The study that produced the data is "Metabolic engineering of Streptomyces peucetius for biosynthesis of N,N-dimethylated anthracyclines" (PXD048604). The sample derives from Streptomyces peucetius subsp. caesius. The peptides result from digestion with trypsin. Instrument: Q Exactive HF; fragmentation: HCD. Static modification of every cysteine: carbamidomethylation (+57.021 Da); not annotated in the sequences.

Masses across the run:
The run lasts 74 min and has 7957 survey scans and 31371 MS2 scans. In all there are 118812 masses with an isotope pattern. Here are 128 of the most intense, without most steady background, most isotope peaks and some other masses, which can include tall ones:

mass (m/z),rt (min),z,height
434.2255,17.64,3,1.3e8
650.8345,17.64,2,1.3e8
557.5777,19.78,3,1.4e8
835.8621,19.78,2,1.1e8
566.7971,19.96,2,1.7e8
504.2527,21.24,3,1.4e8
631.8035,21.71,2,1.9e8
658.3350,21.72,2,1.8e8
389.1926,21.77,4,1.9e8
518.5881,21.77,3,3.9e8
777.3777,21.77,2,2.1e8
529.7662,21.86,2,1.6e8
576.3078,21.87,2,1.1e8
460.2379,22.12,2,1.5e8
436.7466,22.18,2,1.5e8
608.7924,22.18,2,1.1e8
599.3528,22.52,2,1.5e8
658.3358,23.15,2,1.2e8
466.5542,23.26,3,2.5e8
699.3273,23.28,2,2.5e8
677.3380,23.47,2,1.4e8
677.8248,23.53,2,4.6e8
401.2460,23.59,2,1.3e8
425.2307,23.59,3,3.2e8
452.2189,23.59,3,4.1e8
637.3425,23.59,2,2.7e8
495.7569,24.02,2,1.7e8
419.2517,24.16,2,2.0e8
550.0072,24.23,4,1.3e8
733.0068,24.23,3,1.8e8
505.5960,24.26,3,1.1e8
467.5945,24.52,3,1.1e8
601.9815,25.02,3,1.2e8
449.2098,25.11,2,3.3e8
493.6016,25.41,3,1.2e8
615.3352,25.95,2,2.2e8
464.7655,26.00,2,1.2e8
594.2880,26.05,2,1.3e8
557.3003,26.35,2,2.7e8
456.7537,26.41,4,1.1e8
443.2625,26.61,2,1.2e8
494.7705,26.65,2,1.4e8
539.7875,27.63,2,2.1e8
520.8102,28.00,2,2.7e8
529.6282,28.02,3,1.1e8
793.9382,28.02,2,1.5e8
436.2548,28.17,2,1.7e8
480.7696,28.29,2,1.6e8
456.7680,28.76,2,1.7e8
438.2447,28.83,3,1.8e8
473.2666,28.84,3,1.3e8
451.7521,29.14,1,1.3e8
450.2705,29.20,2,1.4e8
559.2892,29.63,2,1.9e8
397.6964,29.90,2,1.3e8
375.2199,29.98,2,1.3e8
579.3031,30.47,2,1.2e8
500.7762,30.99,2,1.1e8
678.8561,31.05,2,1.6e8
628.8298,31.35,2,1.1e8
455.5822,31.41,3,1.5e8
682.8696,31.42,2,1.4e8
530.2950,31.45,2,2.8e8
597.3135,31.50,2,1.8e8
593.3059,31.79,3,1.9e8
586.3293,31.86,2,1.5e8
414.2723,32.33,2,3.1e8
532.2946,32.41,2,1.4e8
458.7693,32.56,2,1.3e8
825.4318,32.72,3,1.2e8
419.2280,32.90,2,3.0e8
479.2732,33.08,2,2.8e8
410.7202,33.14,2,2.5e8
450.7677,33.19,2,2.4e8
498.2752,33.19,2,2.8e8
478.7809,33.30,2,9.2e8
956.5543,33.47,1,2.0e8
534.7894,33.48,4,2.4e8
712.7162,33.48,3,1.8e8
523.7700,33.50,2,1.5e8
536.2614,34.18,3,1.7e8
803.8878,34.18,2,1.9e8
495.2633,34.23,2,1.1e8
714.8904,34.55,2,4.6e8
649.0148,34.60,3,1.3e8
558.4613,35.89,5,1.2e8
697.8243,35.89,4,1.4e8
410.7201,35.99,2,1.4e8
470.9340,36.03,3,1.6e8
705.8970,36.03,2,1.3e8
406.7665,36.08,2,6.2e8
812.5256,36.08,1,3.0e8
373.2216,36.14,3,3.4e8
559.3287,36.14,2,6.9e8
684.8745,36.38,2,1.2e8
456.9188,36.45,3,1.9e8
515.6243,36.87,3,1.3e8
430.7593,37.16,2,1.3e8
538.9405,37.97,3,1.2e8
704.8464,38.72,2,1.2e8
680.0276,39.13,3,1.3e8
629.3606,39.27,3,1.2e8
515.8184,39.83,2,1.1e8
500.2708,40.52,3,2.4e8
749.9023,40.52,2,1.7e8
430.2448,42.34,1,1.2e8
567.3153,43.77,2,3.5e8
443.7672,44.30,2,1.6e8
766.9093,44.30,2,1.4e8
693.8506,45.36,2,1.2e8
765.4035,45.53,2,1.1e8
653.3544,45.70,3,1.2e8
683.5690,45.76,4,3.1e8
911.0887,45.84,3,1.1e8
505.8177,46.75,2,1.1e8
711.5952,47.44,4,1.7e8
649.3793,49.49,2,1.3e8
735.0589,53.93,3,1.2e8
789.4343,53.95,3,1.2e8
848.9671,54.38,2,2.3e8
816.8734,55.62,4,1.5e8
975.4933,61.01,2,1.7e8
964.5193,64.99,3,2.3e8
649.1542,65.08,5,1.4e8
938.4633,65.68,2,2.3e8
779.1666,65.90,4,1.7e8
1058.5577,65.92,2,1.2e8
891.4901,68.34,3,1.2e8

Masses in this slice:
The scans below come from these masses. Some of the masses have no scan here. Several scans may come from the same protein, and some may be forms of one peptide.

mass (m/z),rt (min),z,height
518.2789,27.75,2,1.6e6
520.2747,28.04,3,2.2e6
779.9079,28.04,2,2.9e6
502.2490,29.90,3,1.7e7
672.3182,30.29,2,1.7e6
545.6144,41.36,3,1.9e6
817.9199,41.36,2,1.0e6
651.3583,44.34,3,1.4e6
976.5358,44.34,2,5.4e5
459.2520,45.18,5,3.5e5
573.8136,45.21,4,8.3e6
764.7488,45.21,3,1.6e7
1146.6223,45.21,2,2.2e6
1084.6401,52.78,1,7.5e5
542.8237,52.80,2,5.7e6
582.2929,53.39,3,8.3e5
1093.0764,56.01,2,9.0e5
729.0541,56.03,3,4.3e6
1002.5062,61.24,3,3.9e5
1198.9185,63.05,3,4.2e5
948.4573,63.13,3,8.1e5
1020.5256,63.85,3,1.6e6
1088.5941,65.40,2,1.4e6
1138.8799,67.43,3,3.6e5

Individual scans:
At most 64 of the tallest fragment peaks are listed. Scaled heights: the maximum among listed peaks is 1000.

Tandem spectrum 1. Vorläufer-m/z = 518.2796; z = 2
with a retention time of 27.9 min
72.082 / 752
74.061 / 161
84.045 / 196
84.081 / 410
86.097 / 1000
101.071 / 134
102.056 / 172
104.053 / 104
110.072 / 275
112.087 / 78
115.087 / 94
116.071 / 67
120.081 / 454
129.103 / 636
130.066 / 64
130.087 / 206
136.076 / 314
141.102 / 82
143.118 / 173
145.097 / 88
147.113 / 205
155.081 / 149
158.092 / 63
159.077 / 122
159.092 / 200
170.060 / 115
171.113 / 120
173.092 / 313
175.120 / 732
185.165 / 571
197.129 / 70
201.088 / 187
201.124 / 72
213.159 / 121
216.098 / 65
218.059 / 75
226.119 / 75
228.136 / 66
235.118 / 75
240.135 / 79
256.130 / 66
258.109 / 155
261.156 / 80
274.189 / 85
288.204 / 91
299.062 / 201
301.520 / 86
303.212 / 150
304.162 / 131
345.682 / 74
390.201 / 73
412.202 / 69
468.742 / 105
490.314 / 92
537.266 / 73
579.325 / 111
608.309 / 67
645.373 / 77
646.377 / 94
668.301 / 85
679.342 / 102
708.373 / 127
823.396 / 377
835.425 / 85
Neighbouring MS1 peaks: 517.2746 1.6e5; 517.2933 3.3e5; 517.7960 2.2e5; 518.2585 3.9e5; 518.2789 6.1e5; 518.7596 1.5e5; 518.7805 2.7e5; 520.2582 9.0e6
Peak labels:
imm. V: 72.082
imm. E-H2O: 84.045
imm. K-NH3: 84.081
imm. L/I: 86.097
imm. E: 102.056
imm. R-NH3: 112.087
imm. F: 120.081
y1-NH3+: 158.092
y1+: 175.120
a2+: 185.165
b2+: 213.159
y2+: 303.212
y5-H2O++: 345.682
y6++: 412.202
y7++: 468.742
y4+: 579.325
y5+: 708.373
y6+: 823.396
Proposed sequence: VLDEFEKR, 99%
Protein: ABC transporter substrate-binding protein (OGH68_13550, A0ABY6I6D0)

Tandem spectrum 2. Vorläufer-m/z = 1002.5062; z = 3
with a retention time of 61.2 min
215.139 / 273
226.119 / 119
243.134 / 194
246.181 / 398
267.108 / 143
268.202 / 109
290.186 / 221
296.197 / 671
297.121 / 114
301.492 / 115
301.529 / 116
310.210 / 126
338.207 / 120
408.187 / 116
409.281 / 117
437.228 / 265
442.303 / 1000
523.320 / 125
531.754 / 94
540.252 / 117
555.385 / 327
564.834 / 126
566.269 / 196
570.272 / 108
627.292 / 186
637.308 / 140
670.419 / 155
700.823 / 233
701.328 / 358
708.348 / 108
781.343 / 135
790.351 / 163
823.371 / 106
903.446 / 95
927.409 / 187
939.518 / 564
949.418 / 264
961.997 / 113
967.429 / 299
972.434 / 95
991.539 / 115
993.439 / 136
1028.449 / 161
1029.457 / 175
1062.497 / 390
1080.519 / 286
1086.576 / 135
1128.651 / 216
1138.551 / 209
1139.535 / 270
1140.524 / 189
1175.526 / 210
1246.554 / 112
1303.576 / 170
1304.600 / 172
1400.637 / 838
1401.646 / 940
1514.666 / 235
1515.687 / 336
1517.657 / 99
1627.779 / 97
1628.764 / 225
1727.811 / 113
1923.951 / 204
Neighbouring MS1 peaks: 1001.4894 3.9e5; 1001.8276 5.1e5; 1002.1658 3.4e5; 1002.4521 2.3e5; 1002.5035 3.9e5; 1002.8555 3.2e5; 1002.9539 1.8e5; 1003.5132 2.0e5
Peak labels:
internal-PGA: 226.119
internal-PVV: 296.197
internal-IPV: 310.210
internal-IPVV: 409.281
b3+: 437.228
internal-PVVLN: 523.320
b10-H2O++: 531.754
y4+: 540.252
b4+: 566.269
y5+: 627.292
b5+: 637.308
y12++: 700.823
y12++ isotope: 701.328
b6+: 708.348
y6+: 790.351
b7+: 823.371
y7+: 927.409
b9-H2O+: 949.418
y17++: 961.997
b9+: 967.429
y8+: 1028.449
y8+ isotope: 1029.457
b10-H2O+: 1062.497
b10+: 1080.519
y21-NH3++: 1139.535
y9+: 1175.526
y10+: 1246.554
y11+: 1303.576
y12+: 1400.637
y12+ isotope: 1401.646
y13+: 1514.666
y14+: 1627.779
Proposed sequence: WLHEAADGSIPVVLNPGAFTHYSYAMR isolated at M+3, 55% / WLHEAADGSIPVVLN(deam)PGAFTHYSYAMR isolated at M+2, 35%
Either deamidation, or the instrument picked a heavier isotope.

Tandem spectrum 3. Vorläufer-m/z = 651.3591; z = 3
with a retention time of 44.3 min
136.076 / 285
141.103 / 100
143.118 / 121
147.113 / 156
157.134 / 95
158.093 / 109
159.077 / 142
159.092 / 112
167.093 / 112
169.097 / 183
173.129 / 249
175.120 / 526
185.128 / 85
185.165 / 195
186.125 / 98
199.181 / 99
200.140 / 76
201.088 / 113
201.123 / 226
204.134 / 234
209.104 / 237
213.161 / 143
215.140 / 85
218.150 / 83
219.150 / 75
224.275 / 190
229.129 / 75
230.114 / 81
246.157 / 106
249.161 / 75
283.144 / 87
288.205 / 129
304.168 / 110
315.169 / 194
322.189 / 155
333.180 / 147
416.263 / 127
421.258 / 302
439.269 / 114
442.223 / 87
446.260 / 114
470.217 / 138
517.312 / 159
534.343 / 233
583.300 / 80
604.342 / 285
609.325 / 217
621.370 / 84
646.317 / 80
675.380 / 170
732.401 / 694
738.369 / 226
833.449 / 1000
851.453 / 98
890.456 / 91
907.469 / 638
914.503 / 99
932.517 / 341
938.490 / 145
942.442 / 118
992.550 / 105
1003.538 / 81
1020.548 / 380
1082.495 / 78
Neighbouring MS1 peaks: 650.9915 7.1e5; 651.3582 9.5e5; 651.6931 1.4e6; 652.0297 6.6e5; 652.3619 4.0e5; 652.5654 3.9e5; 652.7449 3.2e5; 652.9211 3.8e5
Peak labels:
internal-AL-CO: 157.134
y1-NH3+: 158.093
internal-TG: 159.077
internal-LS-CO: 173.129
y1+: 175.120
internal-AL: 185.128
internal-LV-CO: 185.165
internal-LS: 201.123
b2+: 209.104
internal-LV: 213.161
y2-NH3+: 229.129
internal-TGA: 230.114
y2+: 246.157
internal-LSN: 315.169
b3+: 322.189
y4+: 416.263
b4+: 421.258
y5+: 517.312
b5+: 534.343
y6+: 604.342
y13++: 609.325
b6+: 621.370
y7+: 675.380
y8+: 732.401
y9+: 833.449
b9+: 907.469
y10-H2O+: 914.503
y10+: 932.517
a10+: 992.550
b10+: 1020.548
Proposed sequence: HALVLSNDGLVTGASTGLAR, 99%

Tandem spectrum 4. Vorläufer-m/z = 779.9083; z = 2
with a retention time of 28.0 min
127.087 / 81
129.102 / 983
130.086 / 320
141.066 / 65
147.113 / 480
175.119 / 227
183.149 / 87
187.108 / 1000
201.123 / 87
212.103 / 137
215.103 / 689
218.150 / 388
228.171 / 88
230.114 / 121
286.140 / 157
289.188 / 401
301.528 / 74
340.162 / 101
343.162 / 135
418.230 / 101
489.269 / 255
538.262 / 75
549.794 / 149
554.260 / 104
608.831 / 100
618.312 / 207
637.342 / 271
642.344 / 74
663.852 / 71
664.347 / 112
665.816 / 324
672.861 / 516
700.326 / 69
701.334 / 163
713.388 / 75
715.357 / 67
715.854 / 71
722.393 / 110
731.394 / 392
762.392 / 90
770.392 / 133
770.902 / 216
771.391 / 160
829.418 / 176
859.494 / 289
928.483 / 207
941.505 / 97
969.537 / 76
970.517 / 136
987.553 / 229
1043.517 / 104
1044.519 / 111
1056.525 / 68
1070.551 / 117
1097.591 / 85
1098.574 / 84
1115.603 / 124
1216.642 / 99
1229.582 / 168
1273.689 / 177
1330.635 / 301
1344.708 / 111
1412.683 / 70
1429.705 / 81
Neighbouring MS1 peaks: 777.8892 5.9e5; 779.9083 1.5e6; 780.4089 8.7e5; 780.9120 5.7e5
Peak labels:
y1-H2O+: 129.102
y1-NH3+: 130.086
y1+: 147.113
a2+: 187.108
y2-NH3+: 201.123
internal-TQ-H2O: 212.103
b2+: 215.103
y2+: 218.150
internal-TQ: 230.114
b3+: 286.140
y3+: 289.188
b4+: 343.162
y4+: 418.230
y5+: 489.269
y10-NH3++: 549.794
b6-H2O+: 554.260
y11++: 608.831
y6+: 618.312
y12++: 637.342
y13-H2O++: 663.852
y13-NH3++: 664.347
y13++: 672.861
b7+: 700.326
y7-H2O+: 713.388
y14++: 722.393
y7+: 731.394
prec-H2O++: 770.902
prec-NH3++: 771.391
y8+: 859.494
b9+: 941.505
y9-H2O+: 969.537
y9-NH3+: 970.517
y9+: 987.553
b10+: 1070.551
y10-H2O+: 1097.591
y10-NH3+: 1098.574
y10+: 1115.603
y11+: 1216.642
y12+: 1273.689
y13+: 1344.708
Proposed sequence: DVAGTQQKLEAEAAK, 99%
Protein: ABC transporter substrate-binding protein (OGH68_13550, A0ABY6I6D0)
Likely interfering peptide: KVTGEDVKYSFER, charge 2, m/z 779.40; its peaks: y1+ 175.119, b2+ 228.171, y4+ 538.262, y6+ 829.418, y7+ 928.483, y8+ 1043.517, y10+ 1229.582, y11+ 1330.635, y12+ 1429.705

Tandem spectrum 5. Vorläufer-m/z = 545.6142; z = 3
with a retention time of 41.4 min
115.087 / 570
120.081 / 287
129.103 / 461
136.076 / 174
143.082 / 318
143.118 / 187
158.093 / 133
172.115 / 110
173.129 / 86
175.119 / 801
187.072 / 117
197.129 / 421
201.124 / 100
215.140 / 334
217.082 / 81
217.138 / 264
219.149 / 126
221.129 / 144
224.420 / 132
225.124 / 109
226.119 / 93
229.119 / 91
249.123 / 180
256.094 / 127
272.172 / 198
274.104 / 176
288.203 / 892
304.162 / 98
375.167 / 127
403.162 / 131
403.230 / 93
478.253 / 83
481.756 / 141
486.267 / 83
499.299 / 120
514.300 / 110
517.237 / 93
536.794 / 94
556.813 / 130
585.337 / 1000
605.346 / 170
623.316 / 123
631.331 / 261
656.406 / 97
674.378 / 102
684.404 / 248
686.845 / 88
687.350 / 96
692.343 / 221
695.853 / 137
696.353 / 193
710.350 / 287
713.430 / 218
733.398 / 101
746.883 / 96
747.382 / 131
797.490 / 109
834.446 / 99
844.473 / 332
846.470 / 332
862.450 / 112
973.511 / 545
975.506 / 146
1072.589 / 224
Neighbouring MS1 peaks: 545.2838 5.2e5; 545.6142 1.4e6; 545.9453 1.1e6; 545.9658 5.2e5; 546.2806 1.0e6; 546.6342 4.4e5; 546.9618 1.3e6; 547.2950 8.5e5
Peak labels:
a2+: 115.087
imm. F: 120.081
b2+: 143.082
y1-NH3+: 158.093
y1+: 175.119
internal-VE-CO: 201.124
internal-DT: 217.082
internal-TF-CO: 221.129
internal-VE: 229.119
internal-TF: 249.123
internal-GDT-H2O: 256.094
internal-GDT: 274.104
y2+: 288.203
y8-H2O++: 478.253
b10-NH3++: 517.237
y9++: 536.794
y5+: 585.337
y6+: 713.430
y13++: 746.883
y13++ isotope: 747.382
y7+: 844.473
y8+: 973.511
y9+: 1072.589
Proposed sequence: AAGDTFVEMKPAELR, 99%

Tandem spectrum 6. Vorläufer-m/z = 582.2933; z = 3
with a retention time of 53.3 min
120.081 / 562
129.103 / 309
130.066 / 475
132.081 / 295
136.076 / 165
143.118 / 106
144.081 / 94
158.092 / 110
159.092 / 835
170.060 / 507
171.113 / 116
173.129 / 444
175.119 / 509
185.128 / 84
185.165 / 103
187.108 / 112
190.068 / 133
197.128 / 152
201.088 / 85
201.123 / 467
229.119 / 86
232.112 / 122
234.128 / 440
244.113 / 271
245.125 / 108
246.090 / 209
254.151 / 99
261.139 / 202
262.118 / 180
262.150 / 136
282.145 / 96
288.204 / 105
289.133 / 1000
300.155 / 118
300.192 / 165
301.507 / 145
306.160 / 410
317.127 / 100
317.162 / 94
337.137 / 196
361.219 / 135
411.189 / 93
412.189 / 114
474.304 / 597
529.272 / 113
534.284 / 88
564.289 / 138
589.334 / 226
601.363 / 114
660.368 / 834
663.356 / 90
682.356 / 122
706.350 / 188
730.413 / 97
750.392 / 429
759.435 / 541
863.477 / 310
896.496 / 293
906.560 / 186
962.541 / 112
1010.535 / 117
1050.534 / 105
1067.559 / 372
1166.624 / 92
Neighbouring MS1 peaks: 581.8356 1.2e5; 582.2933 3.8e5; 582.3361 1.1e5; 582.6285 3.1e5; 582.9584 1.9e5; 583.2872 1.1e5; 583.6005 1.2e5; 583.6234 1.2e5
Peak labels:
imm. F: 120.081
internal-VA-CO: 143.118
y1-NH3+: 158.092
imm. W: 159.092
internal-VA: 171.113
y1+: 175.119
internal-VS: 187.108
internal-DL-CO: 201.123
internal-DL: 229.119
y2-NH3+: 245.125
internal-GGM: 246.090
internal-FGG: 262.118
y2+: 262.150
internal-ADL: 300.155
internal-LVS: 300.192
a2+: 306.160
y3+: 361.219
y4+: 474.304
y10++: 534.284
y5+: 589.334
y6+: 660.368
y14++: 706.350
y7+: 759.435
y8+: 896.496
y9+: 1010.535
y10-NH3+: 1050.534
y10+: 1067.559
y11+: 1166.624
Proposed sequence: WFGGMVGNHVADLVSR, 99%
Protein: TIGR03842 family LLM class F420-dependent oxidoreductase (OGH68_30790, A0ABY6IHN0)

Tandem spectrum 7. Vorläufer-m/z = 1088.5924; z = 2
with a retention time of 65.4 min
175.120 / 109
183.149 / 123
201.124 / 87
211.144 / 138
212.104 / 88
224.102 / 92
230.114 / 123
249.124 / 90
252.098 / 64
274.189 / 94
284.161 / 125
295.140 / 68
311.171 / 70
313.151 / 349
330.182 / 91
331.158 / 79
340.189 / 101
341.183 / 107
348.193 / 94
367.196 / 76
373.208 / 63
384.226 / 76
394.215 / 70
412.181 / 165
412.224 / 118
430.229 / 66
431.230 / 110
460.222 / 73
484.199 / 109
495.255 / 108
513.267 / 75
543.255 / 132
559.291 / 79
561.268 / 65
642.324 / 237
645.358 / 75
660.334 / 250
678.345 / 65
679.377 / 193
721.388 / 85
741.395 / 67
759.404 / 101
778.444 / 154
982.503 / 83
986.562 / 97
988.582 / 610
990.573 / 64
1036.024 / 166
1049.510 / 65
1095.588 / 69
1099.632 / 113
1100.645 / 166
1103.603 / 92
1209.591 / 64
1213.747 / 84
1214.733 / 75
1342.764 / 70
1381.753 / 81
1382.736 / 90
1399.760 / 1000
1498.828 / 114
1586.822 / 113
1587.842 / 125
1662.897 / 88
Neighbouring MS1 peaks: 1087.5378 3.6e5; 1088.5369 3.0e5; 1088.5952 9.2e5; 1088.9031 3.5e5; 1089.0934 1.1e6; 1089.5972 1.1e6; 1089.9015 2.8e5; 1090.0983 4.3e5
Peak labels:
internal-PI-CO: 183.149
internal-TV: 201.124
internal-PI: 211.144
b3-H2O+: 212.104
b3+: 230.114
internal-TF: 249.124
b4-H2O+: 313.151
internal-VTF-H2O: 330.182
b4+: 331.158
internal-VTF: 348.193
internal-ATVT: 373.208
internal-PAQD: 412.181
b5+: 430.229
b6-H2O+: 513.267
b7-H2O+: 660.334
b7+: 678.345
y6+: 679.377
b8-H2O+: 759.404
y7+: 778.444
y9+: 988.582
y10+: 1103.603
y13-H2O+: 1381.753
y13-NH3+: 1382.736
y13+: 1399.760
y14+: 1498.828
Proposed sequence: TGATVTFVPAQDPIVNFLGTK, 90%
Protein: ABC transporter substrate-binding protein (OGH68_13550, A0ABY6I6D0)

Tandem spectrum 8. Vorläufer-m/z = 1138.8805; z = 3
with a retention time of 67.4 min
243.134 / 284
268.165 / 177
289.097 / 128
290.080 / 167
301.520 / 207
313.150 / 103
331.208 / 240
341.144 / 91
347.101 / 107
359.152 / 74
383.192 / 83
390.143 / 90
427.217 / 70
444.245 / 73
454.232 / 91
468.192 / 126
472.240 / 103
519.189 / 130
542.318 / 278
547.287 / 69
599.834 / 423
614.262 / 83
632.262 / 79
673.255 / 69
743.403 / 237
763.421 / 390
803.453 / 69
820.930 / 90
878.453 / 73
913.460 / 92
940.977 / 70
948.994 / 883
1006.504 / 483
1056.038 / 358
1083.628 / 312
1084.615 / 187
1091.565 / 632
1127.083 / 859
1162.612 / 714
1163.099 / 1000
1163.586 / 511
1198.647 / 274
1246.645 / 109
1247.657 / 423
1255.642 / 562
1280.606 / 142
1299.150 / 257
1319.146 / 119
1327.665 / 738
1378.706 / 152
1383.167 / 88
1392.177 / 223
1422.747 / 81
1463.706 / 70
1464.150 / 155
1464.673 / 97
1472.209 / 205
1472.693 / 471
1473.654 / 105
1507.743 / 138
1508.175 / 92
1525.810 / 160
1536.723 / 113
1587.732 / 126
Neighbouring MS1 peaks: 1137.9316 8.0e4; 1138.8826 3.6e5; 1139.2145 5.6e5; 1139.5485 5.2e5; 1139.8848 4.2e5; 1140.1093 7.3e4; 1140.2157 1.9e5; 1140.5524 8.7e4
Peak labels:
b2+: 243.134
internal-GAC: 289.097
internal-CE: 290.080
y3+: 331.208
internal-CEG: 347.101
b4-H2O+: 383.192
internal-TGAC: 390.143
a5+: 444.245
b5-H2O+: 454.232
b5+: 472.240
y10++: 542.318
y5+: 547.287
y11++: 599.834
b6-H2O+: 614.262
b6+: 632.262
y7+: 743.403
y14++: 763.421
y15++: 820.930
y17++: 913.460
y18++: 948.994
y19++: 1006.504
y20++: 1056.038
y10+: 1083.628
y21++: 1091.565
y22++: 1127.083
y23++: 1162.612
y11+: 1198.647
y24-H2O++: 1246.645
y24++: 1255.642
y25++: 1299.150
y26-NH3++: 1319.146
y26++: 1327.665
y27-H2O++: 1383.167
y27++: 1392.177
y28-NH3++: 1463.706
y28++: 1472.209
y29++: 1507.743
y14+: 1525.810
Proposed sequence: LETGACEGSWAAAVDAANDLVDDLARPVSEVGR, 99%

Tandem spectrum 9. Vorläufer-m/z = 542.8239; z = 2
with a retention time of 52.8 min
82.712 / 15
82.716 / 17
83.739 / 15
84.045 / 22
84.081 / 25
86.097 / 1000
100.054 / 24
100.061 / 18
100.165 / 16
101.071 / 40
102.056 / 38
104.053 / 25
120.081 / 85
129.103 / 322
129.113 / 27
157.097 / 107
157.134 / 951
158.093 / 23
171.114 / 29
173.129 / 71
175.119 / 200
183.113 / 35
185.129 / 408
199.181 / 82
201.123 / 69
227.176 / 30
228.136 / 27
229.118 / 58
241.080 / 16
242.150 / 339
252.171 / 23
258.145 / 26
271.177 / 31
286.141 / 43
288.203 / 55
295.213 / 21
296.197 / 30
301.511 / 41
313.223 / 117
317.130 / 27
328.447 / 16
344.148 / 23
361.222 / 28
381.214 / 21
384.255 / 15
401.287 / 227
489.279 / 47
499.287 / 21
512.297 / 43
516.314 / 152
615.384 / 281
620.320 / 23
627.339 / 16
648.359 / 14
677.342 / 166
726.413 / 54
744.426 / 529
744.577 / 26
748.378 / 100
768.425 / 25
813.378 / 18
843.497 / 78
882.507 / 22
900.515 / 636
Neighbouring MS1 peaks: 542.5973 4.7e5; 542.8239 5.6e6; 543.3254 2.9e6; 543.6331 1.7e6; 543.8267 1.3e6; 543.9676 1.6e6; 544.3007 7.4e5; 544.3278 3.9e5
Peak labels:
imm. E-H2O: 84.045
imm. L/I: 86.097
imm. E: 102.056
internal-GV-CO: 129.103
imm. R: 129.113
internal-GV: 157.097
a2+: 157.134
y1-NH3+: 158.093
internal-LG: 171.114
y1+: 175.119
b2+: 185.129
internal-VE-CO: 201.123
internal-VE: 229.118
b3+: 242.150
y2-NH3+: 271.177
internal-GVE: 286.141
y2+: 288.203
internal-EVD: 344.148
y3+: 401.287
y4-NH3+: 499.287
y4+: 516.314
y5+: 615.384
y6-H2O+: 726.413
y6+: 744.426
y7+: 843.497
y8-H2O+: 882.507
y8+: 900.515
Proposed sequence: ALGVEVDLLR, 99%
Likely interfering peptide: ILGEAGLNIAGMQVSR, charge 3, m/z 543.63; its peaks: b2+ 227.176, y3+ 361.222, y4+ 489.279, y5+ 620.320, y6+ 677.342, y7+ 748.378, b8+ 768.425

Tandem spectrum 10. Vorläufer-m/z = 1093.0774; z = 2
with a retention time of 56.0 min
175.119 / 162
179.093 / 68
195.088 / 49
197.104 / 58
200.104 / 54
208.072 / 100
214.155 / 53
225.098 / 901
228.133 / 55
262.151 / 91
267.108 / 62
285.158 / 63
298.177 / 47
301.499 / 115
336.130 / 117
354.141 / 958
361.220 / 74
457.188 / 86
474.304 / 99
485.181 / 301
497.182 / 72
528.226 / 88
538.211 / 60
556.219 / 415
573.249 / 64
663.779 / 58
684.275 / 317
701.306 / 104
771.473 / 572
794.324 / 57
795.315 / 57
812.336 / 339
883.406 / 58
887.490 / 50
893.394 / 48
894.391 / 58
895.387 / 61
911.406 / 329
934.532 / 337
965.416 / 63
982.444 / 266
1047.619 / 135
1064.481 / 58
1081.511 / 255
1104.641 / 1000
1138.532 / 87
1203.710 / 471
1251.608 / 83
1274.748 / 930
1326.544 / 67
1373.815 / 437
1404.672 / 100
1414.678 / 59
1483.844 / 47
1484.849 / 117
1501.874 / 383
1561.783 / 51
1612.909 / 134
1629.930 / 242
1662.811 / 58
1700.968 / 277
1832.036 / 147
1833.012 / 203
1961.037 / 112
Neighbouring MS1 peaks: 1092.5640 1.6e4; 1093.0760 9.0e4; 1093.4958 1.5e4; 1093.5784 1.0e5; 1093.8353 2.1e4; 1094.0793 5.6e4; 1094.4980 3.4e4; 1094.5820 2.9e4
Peak labels:
y1+: 175.119
a2+: 197.104
internal-AQ: 200.104
b2+: 225.098
internal-QV: 228.133
y2+: 262.151
internal-HE: 267.108
internal-PSL: 298.177
b3-H2O+: 336.130
b3+: 354.141
y3+: 361.220
a4+: 457.188
y4+: 474.304
b4+: 485.181
a5+: 528.226
b5-H2O+: 538.211
b5+: 556.219
b6+: 684.275
y7+: 771.473
b7-H2O+: 794.324
b7-NH3+: 795.315
b7+: 812.336
a8+: 883.406
b8-H2O+: 893.394
b8+: 911.406
y8+: 934.532
b9-NH3+: 965.416
b9+: 982.444
y9+: 1047.619
b10-NH3+: 1064.481
b10+: 1081.511
y10+: 1104.641
b11+: 1138.532
y11+: 1203.710
b12+: 1251.608
y12+: 1274.748
y13+: 1373.815
b13+: 1414.678
y14-NH3+: 1484.849
y14+: 1501.874
y15-NH3+: 1612.909
y15+: 1629.930
y16+: 1700.968
y18+: 1961.037
Proposed sequence: SHEMAQQVAVGLYPSLLVSR, 99%

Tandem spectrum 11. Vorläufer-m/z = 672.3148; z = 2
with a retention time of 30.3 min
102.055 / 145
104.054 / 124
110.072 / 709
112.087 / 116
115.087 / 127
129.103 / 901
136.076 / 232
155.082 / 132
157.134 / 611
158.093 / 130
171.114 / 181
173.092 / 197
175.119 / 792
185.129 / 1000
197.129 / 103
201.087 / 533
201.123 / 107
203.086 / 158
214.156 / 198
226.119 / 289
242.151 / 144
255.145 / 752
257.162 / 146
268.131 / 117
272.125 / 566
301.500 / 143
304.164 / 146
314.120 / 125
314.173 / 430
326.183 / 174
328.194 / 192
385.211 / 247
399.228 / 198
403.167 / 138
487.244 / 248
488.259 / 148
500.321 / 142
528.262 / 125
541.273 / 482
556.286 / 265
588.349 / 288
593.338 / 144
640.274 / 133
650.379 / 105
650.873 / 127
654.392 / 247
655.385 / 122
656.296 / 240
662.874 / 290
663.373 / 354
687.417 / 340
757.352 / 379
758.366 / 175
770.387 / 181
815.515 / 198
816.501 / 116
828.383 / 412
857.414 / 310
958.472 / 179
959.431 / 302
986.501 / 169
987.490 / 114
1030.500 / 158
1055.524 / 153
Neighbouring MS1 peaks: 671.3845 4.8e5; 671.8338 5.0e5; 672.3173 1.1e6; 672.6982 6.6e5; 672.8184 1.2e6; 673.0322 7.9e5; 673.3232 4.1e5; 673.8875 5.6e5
Peak labels:
imm. E: 102.055
imm. M: 104.054
imm. H: 110.072
a2+: 157.134
b2+: 185.129
y2+: 255.145
internal-AEA: 272.125
b3+: 314.173
y3+: 326.183
b4+: 385.211
internal-AEAM: 403.167
y6+: 541.273
y7+: 656.296
y8+: 757.352
y9+: 828.383
y10+: 959.431
Proposed sequence: IAEAMATDGGTAHV, 90%

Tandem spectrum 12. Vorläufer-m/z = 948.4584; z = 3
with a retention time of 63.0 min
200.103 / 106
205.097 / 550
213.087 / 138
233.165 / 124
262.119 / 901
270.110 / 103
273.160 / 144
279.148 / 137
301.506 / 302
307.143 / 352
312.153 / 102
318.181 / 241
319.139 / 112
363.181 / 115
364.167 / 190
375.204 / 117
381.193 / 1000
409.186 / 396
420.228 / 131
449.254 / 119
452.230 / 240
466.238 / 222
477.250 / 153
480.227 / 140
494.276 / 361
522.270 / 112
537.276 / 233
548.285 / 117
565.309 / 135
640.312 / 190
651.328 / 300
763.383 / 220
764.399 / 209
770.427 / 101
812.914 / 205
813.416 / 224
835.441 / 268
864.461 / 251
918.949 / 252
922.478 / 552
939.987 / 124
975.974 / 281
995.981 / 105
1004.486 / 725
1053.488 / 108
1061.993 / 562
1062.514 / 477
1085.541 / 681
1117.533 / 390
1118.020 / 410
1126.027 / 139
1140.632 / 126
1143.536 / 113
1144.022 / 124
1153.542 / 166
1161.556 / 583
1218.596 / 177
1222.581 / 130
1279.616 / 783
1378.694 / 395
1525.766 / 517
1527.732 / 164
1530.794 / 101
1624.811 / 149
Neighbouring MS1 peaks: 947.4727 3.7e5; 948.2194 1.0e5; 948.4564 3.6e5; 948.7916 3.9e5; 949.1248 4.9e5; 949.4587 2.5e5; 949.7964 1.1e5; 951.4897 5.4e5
Peak labels: no ion series assigned
Proposed sequence: none found

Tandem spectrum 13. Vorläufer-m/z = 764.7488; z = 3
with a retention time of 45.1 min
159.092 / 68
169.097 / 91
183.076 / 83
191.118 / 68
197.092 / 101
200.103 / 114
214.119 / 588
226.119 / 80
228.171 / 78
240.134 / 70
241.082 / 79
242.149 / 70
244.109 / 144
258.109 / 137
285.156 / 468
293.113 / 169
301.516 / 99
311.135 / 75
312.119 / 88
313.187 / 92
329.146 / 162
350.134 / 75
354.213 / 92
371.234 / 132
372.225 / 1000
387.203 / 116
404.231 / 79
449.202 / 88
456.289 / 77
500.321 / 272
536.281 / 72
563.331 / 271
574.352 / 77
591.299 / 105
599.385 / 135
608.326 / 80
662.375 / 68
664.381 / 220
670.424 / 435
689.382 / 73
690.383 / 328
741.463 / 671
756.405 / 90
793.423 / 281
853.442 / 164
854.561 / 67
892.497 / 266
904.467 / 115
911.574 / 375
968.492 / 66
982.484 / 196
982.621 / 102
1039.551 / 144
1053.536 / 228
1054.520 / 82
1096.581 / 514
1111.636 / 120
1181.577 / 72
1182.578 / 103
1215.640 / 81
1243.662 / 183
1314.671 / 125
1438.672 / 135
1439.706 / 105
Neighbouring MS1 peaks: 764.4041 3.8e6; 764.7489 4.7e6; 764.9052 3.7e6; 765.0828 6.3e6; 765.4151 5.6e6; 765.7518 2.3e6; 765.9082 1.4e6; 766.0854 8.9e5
Peak labels:
internal-AQ: 200.103
internal-PGA: 226.119
internal-VK: 228.171
y5-NH3++: 242.149
internal-QE: 258.109
internal-YE: 293.113
internal-EAQ-H2O: 311.135
internal-AGIA: 313.187
internal-EAQ: 329.146
internal-YDA: 350.134
y4-H2O+: 354.213
y8++: 371.234
y4+: 372.225
internal-YDAV: 449.202
y10++: 456.289
y5+: 500.321
b10++: 591.299
y6+: 599.385
y7+: 670.424
b6+: 690.383
y8+: 741.463
y16-NH3++: 793.423
b7+: 853.442
y9+: 854.561
y10+: 911.574
b8+: 982.484
y11+: 982.621
b9+: 1053.536
y12+: 1111.636
b10+: 1181.577
b10+ isotope: 1182.578
b13+: 1438.672
Proposed sequence: KIYDAVYEAQEAGIAAVKPGAK, 99%

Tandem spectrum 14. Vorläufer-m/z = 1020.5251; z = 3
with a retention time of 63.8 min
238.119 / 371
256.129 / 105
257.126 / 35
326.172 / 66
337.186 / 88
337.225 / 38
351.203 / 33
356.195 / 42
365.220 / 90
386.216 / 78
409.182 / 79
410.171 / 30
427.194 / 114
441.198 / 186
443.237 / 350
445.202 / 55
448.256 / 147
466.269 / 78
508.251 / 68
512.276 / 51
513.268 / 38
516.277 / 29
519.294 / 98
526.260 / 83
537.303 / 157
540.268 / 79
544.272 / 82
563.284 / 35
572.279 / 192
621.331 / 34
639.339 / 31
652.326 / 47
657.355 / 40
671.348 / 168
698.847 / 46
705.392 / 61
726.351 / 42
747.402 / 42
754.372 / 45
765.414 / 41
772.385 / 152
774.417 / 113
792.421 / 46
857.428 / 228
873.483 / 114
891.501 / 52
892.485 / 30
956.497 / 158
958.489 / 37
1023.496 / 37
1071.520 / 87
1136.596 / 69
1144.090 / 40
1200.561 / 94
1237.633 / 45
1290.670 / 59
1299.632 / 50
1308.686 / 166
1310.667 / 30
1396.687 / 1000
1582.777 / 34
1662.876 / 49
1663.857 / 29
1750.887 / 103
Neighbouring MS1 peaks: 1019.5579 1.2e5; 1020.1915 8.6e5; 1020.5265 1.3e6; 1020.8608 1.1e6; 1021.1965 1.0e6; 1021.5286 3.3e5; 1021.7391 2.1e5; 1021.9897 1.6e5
Peak labels:
internal-PAS-H2O: 238.119
internal-PAS: 256.129
internal-AGGA: 257.126
internal-LDP: 326.172
internal-PPGL: 365.220
y4+: 386.216
b6-H2O+: 427.194
internal-PVED: 441.198
y5+: 443.237
b6+: 445.202
internal-PPGLT: 466.269
a7+: 516.277
b7-H2O+: 526.260
internal-PPGLTA: 537.303
internal-PVEDV: 540.268
b7+: 544.272
y6+: 572.279
b8+: 657.355
y7+: 671.348
y13++: 698.847
internal-PVEDVW: 726.351
b9-H2O+: 754.372
b9+: 772.385
y8+: 857.428
y9+: 956.497
y10+: 1071.520
b13+: 1136.596
y23++: 1144.090
y11+: 1200.561
b14+: 1237.633
b15-H2O+: 1290.670
y12+: 1299.632
b15+: 1308.686
y13+: 1396.687
y15+: 1582.777
b19+: 1662.876
y17+: 1750.887
Proposed sequence: STAGGAVLDPPGLTAPASVPVEDVWVEGPGGR isolated at M+1, 99%

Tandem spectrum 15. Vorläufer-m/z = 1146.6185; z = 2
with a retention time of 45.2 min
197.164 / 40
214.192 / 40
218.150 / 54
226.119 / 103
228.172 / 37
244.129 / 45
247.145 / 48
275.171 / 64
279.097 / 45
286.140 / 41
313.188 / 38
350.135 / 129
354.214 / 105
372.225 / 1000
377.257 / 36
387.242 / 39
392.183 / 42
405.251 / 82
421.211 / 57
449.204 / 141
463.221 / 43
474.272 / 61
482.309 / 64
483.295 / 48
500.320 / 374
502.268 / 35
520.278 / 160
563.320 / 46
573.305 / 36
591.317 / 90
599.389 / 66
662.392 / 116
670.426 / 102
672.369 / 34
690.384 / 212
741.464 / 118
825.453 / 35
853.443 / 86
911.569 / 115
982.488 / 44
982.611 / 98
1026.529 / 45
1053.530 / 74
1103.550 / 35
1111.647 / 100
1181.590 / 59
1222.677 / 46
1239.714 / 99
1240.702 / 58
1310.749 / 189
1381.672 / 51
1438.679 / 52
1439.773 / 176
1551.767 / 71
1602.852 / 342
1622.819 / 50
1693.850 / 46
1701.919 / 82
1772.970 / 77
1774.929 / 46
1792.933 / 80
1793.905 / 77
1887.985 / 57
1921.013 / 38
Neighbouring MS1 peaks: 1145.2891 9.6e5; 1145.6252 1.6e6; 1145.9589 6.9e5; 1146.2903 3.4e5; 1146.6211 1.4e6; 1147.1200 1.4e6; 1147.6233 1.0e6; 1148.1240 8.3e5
The same neutral mass as scan 13, at another charge and at about the same time. Shared peaks include that scan's y4+, y5+, y6+, y7+, y8+, y10+, y11+ and y12+.
Peak labels:
a2+: 214.192
y2+: 218.150
internal-PGA: 226.119
internal-VK: 228.172
y3+: 275.171
internal-YD: 279.097
internal-DAV: 286.140
internal-AGIA: 313.188
internal-YDA: 350.135
y4-H2O+: 354.214
y4+: 372.225
a3+: 377.257
b3-H2O+: 387.242
internal-IYD: 392.183
b3+: 405.251
internal-YDAV: 449.204
internal-IYDA: 463.221
y5-NH3+: 483.295
y5+: 500.320
b4-H2O+: 502.268
b4+: 520.278
a5+: 563.320
b5-H2O+: 573.305
b5+: 591.317
y6+: 599.389
a6+: 662.392
y7+: 670.426
b6-H2O+: 672.369
b6+: 690.384
y8+: 741.464
a7+: 825.453
b7+: 853.443
y10+: 911.569
b8+: 982.488
y11+: 982.611
b9+: 1053.530
y12+: 1111.647
b10+: 1181.590
y13-NH3+: 1222.677
y13+: 1239.714
y14+: 1310.749
b12+: 1381.672
b13+: 1438.679
y15+: 1439.773
b14+: 1551.767
y16+: 1602.852
b15+: 1622.819
b16+: 1693.850
y17+: 1701.919
y18+: 1772.970
b17-H2O+: 1774.929
b17+: 1792.933
y19+: 1887.985
b18+: 1921.013
Proposed sequence: KIYDAVYEAQEAGIAAVKPGAK, 99%

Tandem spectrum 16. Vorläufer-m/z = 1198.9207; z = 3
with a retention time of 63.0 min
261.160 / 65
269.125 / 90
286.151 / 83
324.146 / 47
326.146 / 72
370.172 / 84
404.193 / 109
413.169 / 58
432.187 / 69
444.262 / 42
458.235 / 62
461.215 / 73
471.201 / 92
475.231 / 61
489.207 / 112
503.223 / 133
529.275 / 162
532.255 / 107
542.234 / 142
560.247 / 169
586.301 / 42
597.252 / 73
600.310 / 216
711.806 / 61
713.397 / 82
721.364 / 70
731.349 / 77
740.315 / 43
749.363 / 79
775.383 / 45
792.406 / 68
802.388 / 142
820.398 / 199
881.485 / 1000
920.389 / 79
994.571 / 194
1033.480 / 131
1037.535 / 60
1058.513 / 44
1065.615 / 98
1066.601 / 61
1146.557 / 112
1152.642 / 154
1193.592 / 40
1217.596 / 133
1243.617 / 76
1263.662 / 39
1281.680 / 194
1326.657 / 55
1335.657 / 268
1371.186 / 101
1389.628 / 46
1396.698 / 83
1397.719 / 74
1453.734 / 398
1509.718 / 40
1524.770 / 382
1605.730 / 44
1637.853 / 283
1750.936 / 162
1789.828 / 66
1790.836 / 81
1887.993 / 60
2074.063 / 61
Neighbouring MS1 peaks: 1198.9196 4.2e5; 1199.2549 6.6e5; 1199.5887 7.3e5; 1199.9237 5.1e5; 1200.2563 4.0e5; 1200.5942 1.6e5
Peak labels: no ion series assigned
Proposed sequence: no peptide assigned

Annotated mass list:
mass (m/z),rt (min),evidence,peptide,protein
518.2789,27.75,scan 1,VLDEFEKR,ABC transporter substrate-binding protein (A0ABY6I6D0)
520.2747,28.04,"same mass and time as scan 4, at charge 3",DVAGTQQKLEAEAAK,ABC transporter substrate-binding protein (A0ABY6I6D0)
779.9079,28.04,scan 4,DVAGTQQKLEAEAAK,ABC transporter substrate-binding protein (A0ABY6I6D0)
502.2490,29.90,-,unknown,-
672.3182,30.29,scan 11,IAEAMATDGGTAHV,-
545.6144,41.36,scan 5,AAGDTFVEMKPAELR,-
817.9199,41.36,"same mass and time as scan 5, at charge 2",AAGDTFVEMKPAELR,-
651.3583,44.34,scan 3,HALVLSNDGLVTGASTGLAR,-
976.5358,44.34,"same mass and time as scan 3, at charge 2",HALVLSNDGLVTGASTGLAR,-
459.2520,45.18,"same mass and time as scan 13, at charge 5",KIYDAVYEAQEAGIAAVKPGAK,-
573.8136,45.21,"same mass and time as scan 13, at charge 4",KIYDAVYEAQEAGIAAVKPGAK,-
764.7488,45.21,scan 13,KIYDAVYEAQEAGIAAVKPGAK,-
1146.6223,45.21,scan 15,KIYDAVYEAQEAGIAAVKPGAK,-
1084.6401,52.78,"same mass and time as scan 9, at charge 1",ALGVEVDLLR,-
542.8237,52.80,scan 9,ALGVEVDLLR,-
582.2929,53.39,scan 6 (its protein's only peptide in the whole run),WFGGMVGNHVADLVSR,TIGR03842 family LLM class F420-dependent oxidoreductase (A0ABY6IHN0) (rests on one peptide)
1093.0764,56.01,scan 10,SHEMAQQVAVGLYPSLLVSR,-
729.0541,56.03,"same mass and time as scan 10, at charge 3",SHEMAQQVAVGLYPSLLVSR,-
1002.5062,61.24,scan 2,WLHEAADGSIPVVLNPGAFTHYSYAMR isolated at M+3 (uncertain),-
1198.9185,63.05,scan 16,unknown,-
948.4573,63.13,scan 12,unknown,-
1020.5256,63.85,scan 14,STAGGAVLDPPGLTAPASVPVEDVWVEGPGGR isolated at M+1,-
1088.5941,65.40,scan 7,TGATVTFVPAQDPIVNFLGTK,ABC transporter substrate-binding protein (A0ABY6I6D0)
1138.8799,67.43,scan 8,LETGACEGSWAAAVDAANDLVDDLARPVSEVGR,-

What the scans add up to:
- Scans 1, 4 and 7: 3 peptides of ABC transporter substrate-binding protein (OGH68_13550, A0ABY6I6D0). These scans cover residues 75-103 and 435-449 of its 453 residues.